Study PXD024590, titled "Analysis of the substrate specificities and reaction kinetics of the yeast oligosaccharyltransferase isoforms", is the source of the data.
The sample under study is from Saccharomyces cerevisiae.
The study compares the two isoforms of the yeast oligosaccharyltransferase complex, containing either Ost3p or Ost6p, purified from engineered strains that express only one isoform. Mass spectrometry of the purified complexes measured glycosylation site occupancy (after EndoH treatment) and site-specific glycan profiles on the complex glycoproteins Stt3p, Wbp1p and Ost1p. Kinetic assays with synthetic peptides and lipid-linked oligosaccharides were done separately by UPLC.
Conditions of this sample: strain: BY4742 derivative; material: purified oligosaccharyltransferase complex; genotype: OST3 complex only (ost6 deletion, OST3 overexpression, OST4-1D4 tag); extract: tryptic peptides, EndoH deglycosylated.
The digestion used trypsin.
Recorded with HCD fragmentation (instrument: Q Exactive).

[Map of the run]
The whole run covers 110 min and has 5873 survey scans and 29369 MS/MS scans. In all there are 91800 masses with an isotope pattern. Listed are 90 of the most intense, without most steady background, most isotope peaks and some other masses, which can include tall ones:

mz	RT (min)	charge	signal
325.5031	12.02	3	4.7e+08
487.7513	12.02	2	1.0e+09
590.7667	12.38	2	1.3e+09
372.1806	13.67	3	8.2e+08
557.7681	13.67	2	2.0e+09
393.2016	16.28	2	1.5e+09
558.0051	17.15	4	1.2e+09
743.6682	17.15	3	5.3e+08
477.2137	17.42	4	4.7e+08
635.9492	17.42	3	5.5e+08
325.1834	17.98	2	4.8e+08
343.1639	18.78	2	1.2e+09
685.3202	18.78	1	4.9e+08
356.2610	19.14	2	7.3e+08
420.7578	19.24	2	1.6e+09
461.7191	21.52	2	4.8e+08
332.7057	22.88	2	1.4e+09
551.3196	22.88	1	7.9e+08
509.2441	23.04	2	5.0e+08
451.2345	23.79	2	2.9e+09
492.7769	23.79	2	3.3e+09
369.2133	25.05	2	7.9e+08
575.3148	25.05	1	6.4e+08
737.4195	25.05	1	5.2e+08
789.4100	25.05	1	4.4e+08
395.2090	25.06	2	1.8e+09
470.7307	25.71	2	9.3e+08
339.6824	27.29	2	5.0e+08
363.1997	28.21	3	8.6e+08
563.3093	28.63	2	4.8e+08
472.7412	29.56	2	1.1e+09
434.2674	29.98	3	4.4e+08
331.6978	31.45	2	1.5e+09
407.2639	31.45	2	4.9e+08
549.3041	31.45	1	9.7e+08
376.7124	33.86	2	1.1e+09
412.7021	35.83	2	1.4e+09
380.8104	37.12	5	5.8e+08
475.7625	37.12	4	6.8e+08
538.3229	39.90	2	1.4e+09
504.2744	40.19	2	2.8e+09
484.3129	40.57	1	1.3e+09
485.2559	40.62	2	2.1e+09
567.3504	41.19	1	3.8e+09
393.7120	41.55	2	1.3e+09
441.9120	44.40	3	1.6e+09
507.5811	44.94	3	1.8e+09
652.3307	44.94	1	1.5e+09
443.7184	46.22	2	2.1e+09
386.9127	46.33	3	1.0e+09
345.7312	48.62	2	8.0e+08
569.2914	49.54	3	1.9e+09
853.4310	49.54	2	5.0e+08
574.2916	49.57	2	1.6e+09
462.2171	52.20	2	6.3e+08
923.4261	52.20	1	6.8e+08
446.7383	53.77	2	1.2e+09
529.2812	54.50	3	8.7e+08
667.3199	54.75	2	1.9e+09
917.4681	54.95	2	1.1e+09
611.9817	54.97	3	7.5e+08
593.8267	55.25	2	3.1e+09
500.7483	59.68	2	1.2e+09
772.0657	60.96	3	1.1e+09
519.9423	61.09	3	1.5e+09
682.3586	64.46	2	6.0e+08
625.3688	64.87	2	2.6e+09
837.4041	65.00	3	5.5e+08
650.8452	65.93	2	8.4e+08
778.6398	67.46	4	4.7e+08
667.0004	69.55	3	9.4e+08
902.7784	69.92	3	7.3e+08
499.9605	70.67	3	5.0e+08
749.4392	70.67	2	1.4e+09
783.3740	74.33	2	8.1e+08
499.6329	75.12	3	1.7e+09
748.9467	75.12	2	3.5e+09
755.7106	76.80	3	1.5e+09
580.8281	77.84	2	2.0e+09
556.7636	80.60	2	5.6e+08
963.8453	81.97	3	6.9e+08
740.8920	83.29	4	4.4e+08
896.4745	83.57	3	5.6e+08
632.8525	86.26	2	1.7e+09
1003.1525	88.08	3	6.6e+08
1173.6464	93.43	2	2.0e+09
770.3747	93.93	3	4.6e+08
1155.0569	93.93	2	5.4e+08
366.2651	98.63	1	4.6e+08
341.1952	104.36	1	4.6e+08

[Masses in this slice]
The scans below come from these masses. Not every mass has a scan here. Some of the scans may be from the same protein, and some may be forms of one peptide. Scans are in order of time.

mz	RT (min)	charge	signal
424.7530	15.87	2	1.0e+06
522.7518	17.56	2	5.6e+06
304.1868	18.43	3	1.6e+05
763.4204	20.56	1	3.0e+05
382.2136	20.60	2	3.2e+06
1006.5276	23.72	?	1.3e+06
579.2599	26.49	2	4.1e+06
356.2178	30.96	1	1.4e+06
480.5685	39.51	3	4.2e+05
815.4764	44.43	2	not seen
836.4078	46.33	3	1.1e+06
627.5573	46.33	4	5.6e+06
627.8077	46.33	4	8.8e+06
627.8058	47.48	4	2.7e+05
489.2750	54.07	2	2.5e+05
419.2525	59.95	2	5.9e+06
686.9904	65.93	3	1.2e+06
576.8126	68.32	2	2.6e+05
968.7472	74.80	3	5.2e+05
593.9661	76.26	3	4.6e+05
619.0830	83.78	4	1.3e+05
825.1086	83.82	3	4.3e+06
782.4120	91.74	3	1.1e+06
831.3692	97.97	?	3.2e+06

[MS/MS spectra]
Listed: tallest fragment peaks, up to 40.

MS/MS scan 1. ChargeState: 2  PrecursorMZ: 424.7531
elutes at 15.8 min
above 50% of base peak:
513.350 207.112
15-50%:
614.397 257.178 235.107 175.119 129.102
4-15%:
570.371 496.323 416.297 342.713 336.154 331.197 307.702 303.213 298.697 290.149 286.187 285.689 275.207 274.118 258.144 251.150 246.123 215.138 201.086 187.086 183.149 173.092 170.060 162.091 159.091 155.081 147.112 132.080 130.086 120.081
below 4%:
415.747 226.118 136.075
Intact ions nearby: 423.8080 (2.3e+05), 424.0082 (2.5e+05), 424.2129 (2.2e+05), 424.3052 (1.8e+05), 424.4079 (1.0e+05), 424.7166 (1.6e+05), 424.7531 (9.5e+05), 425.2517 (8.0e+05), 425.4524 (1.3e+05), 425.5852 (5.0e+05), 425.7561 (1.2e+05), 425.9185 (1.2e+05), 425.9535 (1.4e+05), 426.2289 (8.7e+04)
Candidates: {"SFTPIKR": "very strong"}
Protein: Uncharacterized membrane protein YDL180W (YDL180W, Q12301)
Fragment ions: a2 207.112; y4 513.350; y5 614.397; b2 235.107; y1 175.119; y4(2+) 257.178; F immonium 120.081; y3 416.297; y5-H2O(2+) 298.697; y5(2+) 307.702; y2 303.213; y2-NH3 286.187; b3 336.154; y4-NH3 496.323; precursor-H2O(2+) 415.747

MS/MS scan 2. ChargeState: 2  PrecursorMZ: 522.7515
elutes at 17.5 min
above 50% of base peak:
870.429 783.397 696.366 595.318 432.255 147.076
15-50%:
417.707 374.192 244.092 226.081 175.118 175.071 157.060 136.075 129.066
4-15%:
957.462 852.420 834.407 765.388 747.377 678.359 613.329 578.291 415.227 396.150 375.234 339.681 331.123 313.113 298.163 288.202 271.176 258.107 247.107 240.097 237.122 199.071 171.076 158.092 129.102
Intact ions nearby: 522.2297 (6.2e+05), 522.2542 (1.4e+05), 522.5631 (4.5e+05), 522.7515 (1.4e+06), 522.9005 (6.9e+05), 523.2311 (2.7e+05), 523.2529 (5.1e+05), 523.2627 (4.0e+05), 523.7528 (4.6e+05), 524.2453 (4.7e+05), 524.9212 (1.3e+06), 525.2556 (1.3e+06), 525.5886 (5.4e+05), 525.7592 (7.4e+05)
Candidates: {"SSSSTYGSIR": "very strong"}
Protein: Uncharacterized membrane protein YDL180W (YDL180W, Q12301)
Fragment ions: y4 432.255; y5 595.318; y8 870.429; y6 696.366; y7 783.397; a2 147.076; b2 175.071; b2-H2O 157.060; b3-H2O 244.092; y1 175.118; Y immonium 136.075; y3 375.234; y6-H2O(2+) 339.681; y2-NH3 271.176; y8-H2O 852.420; y4-NH3 415.227; b4-H2O 331.123; y6-H2O 678.359; y2 288.202; y9 957.462; y1-NH3 158.092; y7-H2O 765.388; y5-NH3 578.291; y5(2+) 298.163

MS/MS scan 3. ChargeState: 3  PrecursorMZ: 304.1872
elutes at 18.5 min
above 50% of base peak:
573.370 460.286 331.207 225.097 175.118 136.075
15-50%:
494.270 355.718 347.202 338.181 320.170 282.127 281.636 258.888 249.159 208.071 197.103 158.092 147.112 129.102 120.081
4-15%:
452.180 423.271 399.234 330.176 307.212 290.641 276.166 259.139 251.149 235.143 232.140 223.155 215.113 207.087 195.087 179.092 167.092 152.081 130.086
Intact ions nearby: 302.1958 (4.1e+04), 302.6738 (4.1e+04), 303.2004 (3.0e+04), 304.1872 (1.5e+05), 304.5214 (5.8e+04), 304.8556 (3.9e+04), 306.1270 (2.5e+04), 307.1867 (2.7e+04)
Candidates: {"LSHLIATR": "very strong"}
Protein: Initiation-specific alpha-1,6-mannosyltransferase (OCH1, P31755)
Fragment ions: internal-SH 225.097; y5 573.370; y1 175.118; y4 460.286; y3 347.202; b3 338.181; y1-NH3 158.092; y6(2+) 355.718; internal-SH-CO 197.103; b3-H2O 320.170; y2 276.166; internal-SH-H2O 207.087; y3-NH3 330.176; y2-NH3 259.139; internal-HL 251.149; y7(2+) 399.234; internal-HL-CO 223.155

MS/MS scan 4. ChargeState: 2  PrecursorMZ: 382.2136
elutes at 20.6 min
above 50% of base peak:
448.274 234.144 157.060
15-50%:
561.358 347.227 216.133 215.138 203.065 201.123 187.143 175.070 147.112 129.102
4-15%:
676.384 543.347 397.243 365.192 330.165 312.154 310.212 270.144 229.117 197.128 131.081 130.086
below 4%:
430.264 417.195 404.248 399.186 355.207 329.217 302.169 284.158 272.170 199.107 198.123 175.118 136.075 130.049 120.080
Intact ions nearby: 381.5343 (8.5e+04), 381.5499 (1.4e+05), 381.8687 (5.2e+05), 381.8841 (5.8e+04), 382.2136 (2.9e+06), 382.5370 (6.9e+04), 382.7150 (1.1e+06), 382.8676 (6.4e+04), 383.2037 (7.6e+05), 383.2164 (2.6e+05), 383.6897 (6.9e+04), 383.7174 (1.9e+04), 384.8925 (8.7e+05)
Candidates: {"SDITLSK": "very strong"}
Protein: Uncharacterized membrane protein YDL180W (YDL180W, Q12301)
Fragment ions: y2 234.144; y4 448.274; y5 561.358; a2 175.070; b2 203.065; y3 347.227; y1-H2O 129.102; y2-H2O 216.133; internal-LS 201.123; internal-IT-CO 187.143; y1 147.112; internal-IT 215.138; y1-NH3 130.086; y6 676.384; internal-IT-H2O 197.128; y5-H2O 543.347; internal-DIT-H2O 312.154; internal-DIT 330.165; internal-DI 229.117; internal-TLS 302.169; y3-H2O 329.217; b4-H2O 399.186; internal-TLS-H2O 284.158; b4 417.195; y4-H2O 430.264

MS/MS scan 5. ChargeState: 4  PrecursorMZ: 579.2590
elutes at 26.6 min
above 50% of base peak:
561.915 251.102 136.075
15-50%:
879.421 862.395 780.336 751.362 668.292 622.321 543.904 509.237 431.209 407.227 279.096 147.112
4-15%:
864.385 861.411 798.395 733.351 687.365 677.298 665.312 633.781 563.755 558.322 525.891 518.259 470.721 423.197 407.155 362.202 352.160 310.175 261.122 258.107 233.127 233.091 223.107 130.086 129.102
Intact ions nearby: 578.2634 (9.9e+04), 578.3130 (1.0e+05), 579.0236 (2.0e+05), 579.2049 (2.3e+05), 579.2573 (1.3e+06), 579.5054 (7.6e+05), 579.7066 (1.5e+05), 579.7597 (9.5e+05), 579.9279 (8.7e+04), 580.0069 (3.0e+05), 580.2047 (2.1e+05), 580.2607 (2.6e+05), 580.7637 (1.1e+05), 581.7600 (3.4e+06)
Candidates: unassigned

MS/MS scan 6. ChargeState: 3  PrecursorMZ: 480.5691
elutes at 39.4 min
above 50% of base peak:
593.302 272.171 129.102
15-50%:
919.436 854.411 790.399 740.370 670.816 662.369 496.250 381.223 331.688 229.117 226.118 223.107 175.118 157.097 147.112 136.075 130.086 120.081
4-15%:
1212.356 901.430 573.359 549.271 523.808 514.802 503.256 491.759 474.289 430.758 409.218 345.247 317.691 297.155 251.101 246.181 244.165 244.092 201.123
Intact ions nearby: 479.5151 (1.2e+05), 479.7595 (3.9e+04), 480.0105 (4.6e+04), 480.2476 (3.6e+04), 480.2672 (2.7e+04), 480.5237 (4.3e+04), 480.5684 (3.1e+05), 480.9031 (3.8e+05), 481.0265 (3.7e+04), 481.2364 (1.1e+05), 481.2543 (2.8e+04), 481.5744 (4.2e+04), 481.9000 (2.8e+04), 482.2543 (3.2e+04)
Candidates: {"VGADDKNFPSSFR": "very strong"}
Protein: Initiation-specific alpha-1,6-mannosyltransferase (OCH1, P31755)
Fragment ions: y5 593.302; a2 129.102; F immonium 120.081; y7 854.411; y1 175.118; y6 740.370; y4 496.250; b2 157.097; y12(2+) 670.816; y3 409.218; internal-GAD 244.092; y5(2+) 297.155; y9(2+) 549.271; y8(2+) 491.759

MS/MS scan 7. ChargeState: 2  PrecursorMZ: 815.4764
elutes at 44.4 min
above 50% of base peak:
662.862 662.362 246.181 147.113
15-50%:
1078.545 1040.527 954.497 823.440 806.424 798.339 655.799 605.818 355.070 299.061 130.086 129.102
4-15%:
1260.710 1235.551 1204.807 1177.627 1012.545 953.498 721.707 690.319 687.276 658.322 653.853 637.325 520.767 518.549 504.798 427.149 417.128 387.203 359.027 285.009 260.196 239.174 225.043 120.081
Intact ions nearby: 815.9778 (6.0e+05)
Candidates: none found

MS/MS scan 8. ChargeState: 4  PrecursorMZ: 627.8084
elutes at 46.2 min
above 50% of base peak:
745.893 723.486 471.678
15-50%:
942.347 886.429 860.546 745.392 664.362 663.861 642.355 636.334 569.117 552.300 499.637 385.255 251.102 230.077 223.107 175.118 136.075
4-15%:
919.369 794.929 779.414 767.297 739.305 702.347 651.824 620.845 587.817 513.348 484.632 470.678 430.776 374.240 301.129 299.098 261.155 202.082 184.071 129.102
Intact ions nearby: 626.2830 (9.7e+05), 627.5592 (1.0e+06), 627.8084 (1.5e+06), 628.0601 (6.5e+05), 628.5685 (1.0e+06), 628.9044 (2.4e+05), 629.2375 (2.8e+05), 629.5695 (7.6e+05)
Candidates: {"NDSSSISNNVYSSEYHPIKPLR with an M+1 precursor": "moderate", "NDSSSISNN[+0.9840]VYSSEYHPIKPLR": "very weak", "NDSSSISN[+0.9840]NVYSSEYHPIKPLR": "very weak"}
Protein: Uncharacterized membrane protein YDL180W (YDL180W, Q12301)
Fragment ions under the best match: y6 723.486; y12(2+) isotope 745.893; y12(2+) 745.392; Y immonium 136.075; y11(2+) isotope 664.362; y11(2+) 663.861; b2 230.077; y7 860.546; y3 385.255; y1 175.118; y7(2+) 430.776; a2 202.082; b9 919.369; b3-H2O 299.098; y4 513.348; y13(2+) 794.929

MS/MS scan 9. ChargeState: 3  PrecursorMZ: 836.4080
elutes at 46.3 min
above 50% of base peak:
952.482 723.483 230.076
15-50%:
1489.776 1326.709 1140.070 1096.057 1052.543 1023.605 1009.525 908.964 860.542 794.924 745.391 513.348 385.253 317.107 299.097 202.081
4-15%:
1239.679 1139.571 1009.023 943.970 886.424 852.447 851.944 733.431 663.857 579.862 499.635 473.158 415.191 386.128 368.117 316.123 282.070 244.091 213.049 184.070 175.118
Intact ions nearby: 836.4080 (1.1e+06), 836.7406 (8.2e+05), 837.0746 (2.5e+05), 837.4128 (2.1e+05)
Candidates: {"NDSSSISNNVYSSEYHPIKPLR": "very strong"}
Protein: Uncharacterized membrane protein YDL180W (YDL180W, Q12301)
Fragment ions: y6 723.483; b2 230.076; y16(2+) 952.482; y12(2+) 745.391; y3 385.253; a2 202.081; y12 1489.776; y11 1326.709; y18(2+) 1052.543; y19(2+) 1096.057; y7 860.542; b3 317.107; b3-H2O 299.097; y15(2+) 908.964; y20(2+) isotope 1140.070; y8 1023.605; y4 513.348; y13(2+) 794.924; y14(2+) isotope 852.447; y11(2+) 663.857; b4-H2O 386.128; internal-SNN 316.123; b5-H2O 473.158; internal-SNNV 415.191; b2-NH3 213.049; y10 1239.679; y14(2+) 851.944; y16-NH3(2+) 943.970; y20(2+) 1139.571; y17(2+) 1009.023; y1 175.118

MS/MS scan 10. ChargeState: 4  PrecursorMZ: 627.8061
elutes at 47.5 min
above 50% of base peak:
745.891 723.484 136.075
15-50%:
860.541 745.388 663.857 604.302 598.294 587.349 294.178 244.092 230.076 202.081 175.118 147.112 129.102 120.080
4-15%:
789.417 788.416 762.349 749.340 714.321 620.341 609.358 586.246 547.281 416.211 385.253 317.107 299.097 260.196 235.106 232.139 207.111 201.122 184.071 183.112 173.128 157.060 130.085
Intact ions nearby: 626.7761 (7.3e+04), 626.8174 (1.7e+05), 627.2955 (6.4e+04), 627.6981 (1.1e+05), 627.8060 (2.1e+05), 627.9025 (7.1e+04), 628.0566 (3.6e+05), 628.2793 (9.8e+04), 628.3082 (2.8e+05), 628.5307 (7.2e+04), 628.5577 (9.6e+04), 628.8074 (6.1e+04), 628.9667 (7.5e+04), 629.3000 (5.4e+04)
Candidates: {"NDSSSISN[+0.9840]NVYSSEYHPIKPLR": "weak", "NDSSSISNN[+0.9840]VYSSEYHPIKPLR": "weak"}
Protein: Uncharacterized membrane protein YDL180W (YDL180W, Q12301)
Fragment ions under the best match: y6 723.484; Y immonium 136.075; y12(2+) isotope 745.891; y11(2+) 663.857; b2 230.076; y12(2+) 745.388; y1 175.118; y7 860.541; a2 202.081; y10(2+) 620.341; internal-SI 201.122; internal-SI-H2O 183.112; y3 385.253; internal-SI-CO 173.128; b3 317.107; b3-H2O 299.097; b6-H2O 586.246

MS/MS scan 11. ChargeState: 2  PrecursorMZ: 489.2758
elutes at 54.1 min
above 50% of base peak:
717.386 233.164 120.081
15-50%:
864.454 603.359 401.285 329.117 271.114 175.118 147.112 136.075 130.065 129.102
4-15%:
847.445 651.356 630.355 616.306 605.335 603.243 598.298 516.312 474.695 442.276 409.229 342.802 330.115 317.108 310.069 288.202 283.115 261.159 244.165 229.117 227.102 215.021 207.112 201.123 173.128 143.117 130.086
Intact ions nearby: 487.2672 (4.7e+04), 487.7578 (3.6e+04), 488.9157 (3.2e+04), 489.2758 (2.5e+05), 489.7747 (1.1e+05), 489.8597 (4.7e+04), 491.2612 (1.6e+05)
Candidates: {"LFSNDIIR": "very strong"}
Protein: Vacuolar membrane protease (PFF1, P38244) (or a close relative)
Fragment ions: F immonium 120.081; y6 717.386; a2 233.164; y1 175.118; y7 864.454; y3 401.285; y5 630.355; y2 288.202; y4 516.312; internal-DI 229.117; internal-DI-CO 201.123; internal-SND 317.108; b2 261.159

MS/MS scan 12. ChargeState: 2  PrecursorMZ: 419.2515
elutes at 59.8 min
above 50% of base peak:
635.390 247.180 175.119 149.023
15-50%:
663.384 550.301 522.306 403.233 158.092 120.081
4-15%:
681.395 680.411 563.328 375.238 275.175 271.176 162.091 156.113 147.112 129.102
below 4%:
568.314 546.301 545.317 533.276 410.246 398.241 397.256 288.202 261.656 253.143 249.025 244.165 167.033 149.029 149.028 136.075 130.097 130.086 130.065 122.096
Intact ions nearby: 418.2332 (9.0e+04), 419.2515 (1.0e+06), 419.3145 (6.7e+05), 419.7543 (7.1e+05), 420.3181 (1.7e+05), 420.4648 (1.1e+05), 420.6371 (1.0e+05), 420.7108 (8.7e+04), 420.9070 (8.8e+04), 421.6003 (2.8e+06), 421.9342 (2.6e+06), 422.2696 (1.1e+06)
Candidates: {"ALFAFIR": "very weak"}
Protein: U1 small nuclear ribonucleoprotein component SNU71 (SNU71, P53207), if the peptide is right
Fragment ions: y1 175.119; a6 635.390; b5 550.301; b4 403.233; F immonium 120.081; b6 663.384; a5 522.306; y1-NH3 158.092; a4 375.238; y2-NH3 271.176; precursor-H2O(2+) 410.246; y2 288.202

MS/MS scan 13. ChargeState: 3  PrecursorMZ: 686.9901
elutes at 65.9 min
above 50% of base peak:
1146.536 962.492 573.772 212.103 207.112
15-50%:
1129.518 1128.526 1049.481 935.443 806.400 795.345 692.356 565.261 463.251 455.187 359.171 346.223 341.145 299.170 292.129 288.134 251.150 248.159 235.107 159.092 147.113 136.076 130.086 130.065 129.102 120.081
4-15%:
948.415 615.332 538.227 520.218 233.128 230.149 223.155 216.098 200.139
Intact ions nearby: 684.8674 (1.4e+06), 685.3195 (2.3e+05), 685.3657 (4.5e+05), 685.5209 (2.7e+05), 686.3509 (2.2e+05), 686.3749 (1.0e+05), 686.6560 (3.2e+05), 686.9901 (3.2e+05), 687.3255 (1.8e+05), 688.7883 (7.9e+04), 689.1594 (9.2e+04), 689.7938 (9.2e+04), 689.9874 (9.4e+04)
Candidates: {"SFGYTWAVPNENTQNTTK with an M+1 precursor": "very strong"}
Protein: Uncharacterized membrane protein YDL180W (YDL180W, Q12301)
Fragment ions: a2 207.112; y10(2+) 573.772; y10 1146.536; internal-PN 212.103; y1 147.113; Y immonium 136.076; y7 806.400; y9 1049.481; y2 248.159; y1-H2O 129.102; y8 935.443; F immonium 120.081; b7-H2O 795.345; internal-TW 288.134; y10-NH3(2+) 565.261; y10-NH3 1129.518; internal-TWA 359.171; y6 692.356; b3 292.129; b2 235.107; W immonium 159.092; internal-PNE 341.145; y4 463.251; y1-NH3 130.086; y10-H2O 1128.526; b4 455.187; y2-H2O 230.149; internal-NT 216.098; b5-H2O 538.227

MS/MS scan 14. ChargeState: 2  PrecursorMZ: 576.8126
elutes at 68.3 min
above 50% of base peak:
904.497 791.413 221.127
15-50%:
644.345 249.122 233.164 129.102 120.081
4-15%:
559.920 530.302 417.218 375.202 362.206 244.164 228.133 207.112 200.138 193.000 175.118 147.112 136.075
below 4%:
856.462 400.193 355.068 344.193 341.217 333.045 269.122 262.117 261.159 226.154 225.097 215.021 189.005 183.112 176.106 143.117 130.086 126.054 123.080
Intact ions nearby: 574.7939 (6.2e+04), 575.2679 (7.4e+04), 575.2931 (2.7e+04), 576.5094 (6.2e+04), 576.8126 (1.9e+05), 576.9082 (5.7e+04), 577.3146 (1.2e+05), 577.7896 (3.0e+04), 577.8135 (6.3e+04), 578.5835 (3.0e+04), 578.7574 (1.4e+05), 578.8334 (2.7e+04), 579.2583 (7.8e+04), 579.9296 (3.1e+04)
Candidates: {"TFLFNINQR": "very strong"}
Protein: Uncharacterized membrane protein YDL180W (YDL180W, Q12301)
Fragment ions: a2 221.127; y6 791.413; y7 904.497; b2 249.122; y5 644.345; F immonium 120.081; internal-FL-CO 233.164; y3 417.218; y1 175.118; y4 530.302; internal-NI-CO 200.138; b3 362.206; internal-LFN 375.202; internal-NI 228.133; internal-FL 261.159; internal-FN 262.117; y3-NH3 400.193; b3-H2O 344.193

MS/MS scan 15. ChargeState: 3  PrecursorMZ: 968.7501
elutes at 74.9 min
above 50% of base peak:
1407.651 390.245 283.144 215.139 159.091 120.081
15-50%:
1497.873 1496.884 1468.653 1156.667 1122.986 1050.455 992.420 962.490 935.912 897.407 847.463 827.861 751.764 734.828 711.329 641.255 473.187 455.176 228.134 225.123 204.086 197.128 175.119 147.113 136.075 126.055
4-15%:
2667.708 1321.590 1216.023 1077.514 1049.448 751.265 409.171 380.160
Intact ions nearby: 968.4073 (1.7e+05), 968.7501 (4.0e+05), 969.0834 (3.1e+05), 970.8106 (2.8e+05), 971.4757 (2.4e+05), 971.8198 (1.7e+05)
Candidates: {"ELDDWFNNSQGEFEDDDENTISKR with an M+1 precursor": "very strong"}
Protein: Uncharacterized membrane protein YDL180W (YDL180W, Q12301)
Fragment ions: W immonium 159.091; a2 215.139; y3 390.245; F immonium 120.081; y19(2+) 1122.986; b4 473.187; b2-H2O 225.123; y1 175.119; y12 1468.653; y7 847.463; b4-H2O 455.176; y14(2+) 827.861; y17(2+) 992.420; b5-H2O 641.255; y8 962.490; y12(2+) 734.828; y18(2+) 1049.448; y11 1321.590; y20(2+) 1216.023; y9 1077.514

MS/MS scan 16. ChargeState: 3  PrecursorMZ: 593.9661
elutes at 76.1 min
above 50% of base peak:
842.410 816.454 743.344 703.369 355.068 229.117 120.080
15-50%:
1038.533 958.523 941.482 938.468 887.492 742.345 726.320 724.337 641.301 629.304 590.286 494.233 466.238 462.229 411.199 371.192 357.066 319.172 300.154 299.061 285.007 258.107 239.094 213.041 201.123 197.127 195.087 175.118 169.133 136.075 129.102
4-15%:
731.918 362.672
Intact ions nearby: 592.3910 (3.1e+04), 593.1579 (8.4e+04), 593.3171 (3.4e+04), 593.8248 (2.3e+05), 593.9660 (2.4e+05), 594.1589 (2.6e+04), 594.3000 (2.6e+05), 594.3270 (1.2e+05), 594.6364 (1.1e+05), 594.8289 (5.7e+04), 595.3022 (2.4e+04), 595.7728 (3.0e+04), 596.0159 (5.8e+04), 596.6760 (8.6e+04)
Candidates: {"GHEGLFTPVVNYFGSR": "very strong"}
Protein: Uncharacterized membrane protein YDL180W (YDL180W, Q12301)
Fragment ions: y6 743.344; y7 842.410; F immonium 120.080; y4 466.238; b7-H2O 724.337; internal-PV-CO 169.133; y9 1038.533; b7 742.345; internal-PV 197.127; y5 629.304; y1 175.118; b6 641.301; Y immonium 136.075; b5 494.233; b2 195.087; y3 319.172; b9 938.468; y8 941.482; y6-NH3 726.320; b8-H2O(2+) 411.199; b7-H2O(2+) 362.672
Further peaks fit a co-eluting peptide: LDAALLQEASR, 2+, precursor 593.83. Ions: b2 229.117; b3 300.154; b4 371.192; y4 462.229; y5 590.286; y6 703.369; y7 816.454; y8 887.492; y9 958.523

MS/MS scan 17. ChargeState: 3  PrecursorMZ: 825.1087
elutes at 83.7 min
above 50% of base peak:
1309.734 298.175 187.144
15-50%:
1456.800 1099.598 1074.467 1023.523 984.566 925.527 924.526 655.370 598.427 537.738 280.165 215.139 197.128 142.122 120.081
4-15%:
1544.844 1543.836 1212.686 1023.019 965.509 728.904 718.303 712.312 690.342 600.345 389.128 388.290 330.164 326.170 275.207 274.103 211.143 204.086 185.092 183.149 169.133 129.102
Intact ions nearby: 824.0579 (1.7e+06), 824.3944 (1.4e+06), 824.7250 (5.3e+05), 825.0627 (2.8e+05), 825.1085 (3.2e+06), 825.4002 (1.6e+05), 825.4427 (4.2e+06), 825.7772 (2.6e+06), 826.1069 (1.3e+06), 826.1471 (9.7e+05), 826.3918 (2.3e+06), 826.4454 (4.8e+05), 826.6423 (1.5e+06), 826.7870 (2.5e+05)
Candidates: {"LTTLDTGDLSFPIDEEQPILKK": "very strong"}
Protein: Uncharacterized membrane protein YDL180W (YDL180W, Q12301)
Fragment ions: y11 1309.734; a2 187.144; b3-H2O 298.175; F immonium 120.081; y5 598.427; b2 215.139; y11(2+) 655.370; y9 1099.598; b2-H2O 197.128; y18(2+) isotope 1023.523; y12 1456.800; y8 984.566; y12(2+) 728.904; internal-DTG 274.103; internal-PI-CO 183.149; y2 275.207; internal-PIDEEQ 712.312; y1-H2O 129.102; y17(2+) 965.509; y18(2+) 1023.019; internal-DTGD 389.128; y13 isotope 1544.844; internal-TLD 330.164; y3 388.290; y13 1543.836; internal-PID 326.170; y10 1212.686; internal-PI 211.143

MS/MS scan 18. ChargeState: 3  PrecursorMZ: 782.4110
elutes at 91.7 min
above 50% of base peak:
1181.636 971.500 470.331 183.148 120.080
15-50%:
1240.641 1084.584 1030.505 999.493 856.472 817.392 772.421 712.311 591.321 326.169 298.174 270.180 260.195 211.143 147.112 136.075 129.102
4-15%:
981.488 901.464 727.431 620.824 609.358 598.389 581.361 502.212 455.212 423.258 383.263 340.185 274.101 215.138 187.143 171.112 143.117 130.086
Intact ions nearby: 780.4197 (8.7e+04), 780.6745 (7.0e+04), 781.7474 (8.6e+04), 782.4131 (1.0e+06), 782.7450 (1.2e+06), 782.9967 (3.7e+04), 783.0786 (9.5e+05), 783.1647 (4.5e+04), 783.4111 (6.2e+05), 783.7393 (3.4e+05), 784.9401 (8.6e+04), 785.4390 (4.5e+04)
Relative to scan 17, the neutral mass is about 128.09 Da lighter. The peaks in common include that scan's b2. Shifted by that mass: that scan's y2 to 147.112 (y1 here), y3 to 260.195 (y2 here), y5 to 470.331 (y4 here), y8 to 856.472 (y7 here), y9 to 971.500 (y8 here).
Candidates: {"LTTLDTGDLSFPIDEEQPILK": "very strong"}
Protein: Uncharacterized membrane protein YDL180W (YDL180W, Q12301)
Fragment ions: F immonium 120.080; y8 971.500; internal-PI-CO 183.148; y10 1181.636; y4 470.331; y10(2+) 591.321; internal-PI 211.143; y2 260.195; y9 1084.584; internal-PID 326.169; y1 147.112; internal-PIDEEQ 712.311; y7 856.472; b8 817.392; b10-H2O 999.493; b3-H2O 298.174; y1-H2O 129.102; y6 727.431; y3(2+) 187.143; b2 215.138; y5-NH3 581.361; y5 598.389; y1-NH3 130.086; y16(2+) 901.464; internal-PIDE 455.212; internal-DTG 274.101

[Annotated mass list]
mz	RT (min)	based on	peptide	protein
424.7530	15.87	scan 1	SFTPIKR	YDL180W
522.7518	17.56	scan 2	SSSSTYGSIR	YDL180W
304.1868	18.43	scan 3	LSHLIATR	OCH1
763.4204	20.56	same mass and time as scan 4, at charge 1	SDITLSK	YDL180W
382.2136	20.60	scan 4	SDITLSK	YDL180W
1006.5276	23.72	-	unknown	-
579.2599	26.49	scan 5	unknown	-
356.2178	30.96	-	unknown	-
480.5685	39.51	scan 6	VGADDKNFPSSFR	OCH1
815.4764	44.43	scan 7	unknown	-
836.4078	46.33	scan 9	NDSSSISNNVYSSEYHPIKPLR	YDL180W
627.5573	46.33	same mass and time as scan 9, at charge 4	NDSSSISNNVYSSEYHPIKPLR	YDL180W
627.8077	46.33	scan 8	NDSSSISNNVYSSEYHPIKPLR with an M+1 precursor (modification uncertain)	YDL180W
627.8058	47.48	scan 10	NDSSSISN[+0.9840]NVYSSEYHPIKPLR (uncertain)	YDL180W
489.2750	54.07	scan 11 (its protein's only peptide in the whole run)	LFSNDIIR	PFF1 (or a close relative) (rests on one peptide)
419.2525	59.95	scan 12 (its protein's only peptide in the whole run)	ALFAFIR (only a guess)	SNU71, if the peptide is right (rests on one peptide)
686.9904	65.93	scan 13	SFGYTWAVPNENTQNTTK with an M+1 precursor	YDL180W
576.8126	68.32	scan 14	TFLFNINQR	YDL180W
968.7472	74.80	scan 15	ELDDWFNNSQGEFEDDDENTISKR with an M+1 precursor	YDL180W
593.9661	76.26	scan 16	GHEGLFTPVVNYFGSR	YDL180W
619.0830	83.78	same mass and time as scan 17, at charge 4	LTTLDTGDLSFPIDEEQPILKK	YDL180W
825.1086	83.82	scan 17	LTTLDTGDLSFPIDEEQPILKK	YDL180W
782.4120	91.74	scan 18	LTTLDTGDLSFPIDEEQPILK	YDL180W
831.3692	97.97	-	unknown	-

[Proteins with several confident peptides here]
- Scans 1, 2, 4, 8, 9, 10, 13, 14, 15, 16, 17 and 18: 10 peptides of Uncharacterized membrane protein YDL180W (YDL180W, Q12301). These scans cover residues 80-88, 209-215, 221-252, 285-331, 375-390 and 419-442 of its 547 residues.
- Scans 3 and 6: 2 peptides of Initiation-specific alpha-1,6-mannosyltransferase (OCH1, P31755). These scans cover residues 5-12 and 106-118 of its 480 residues.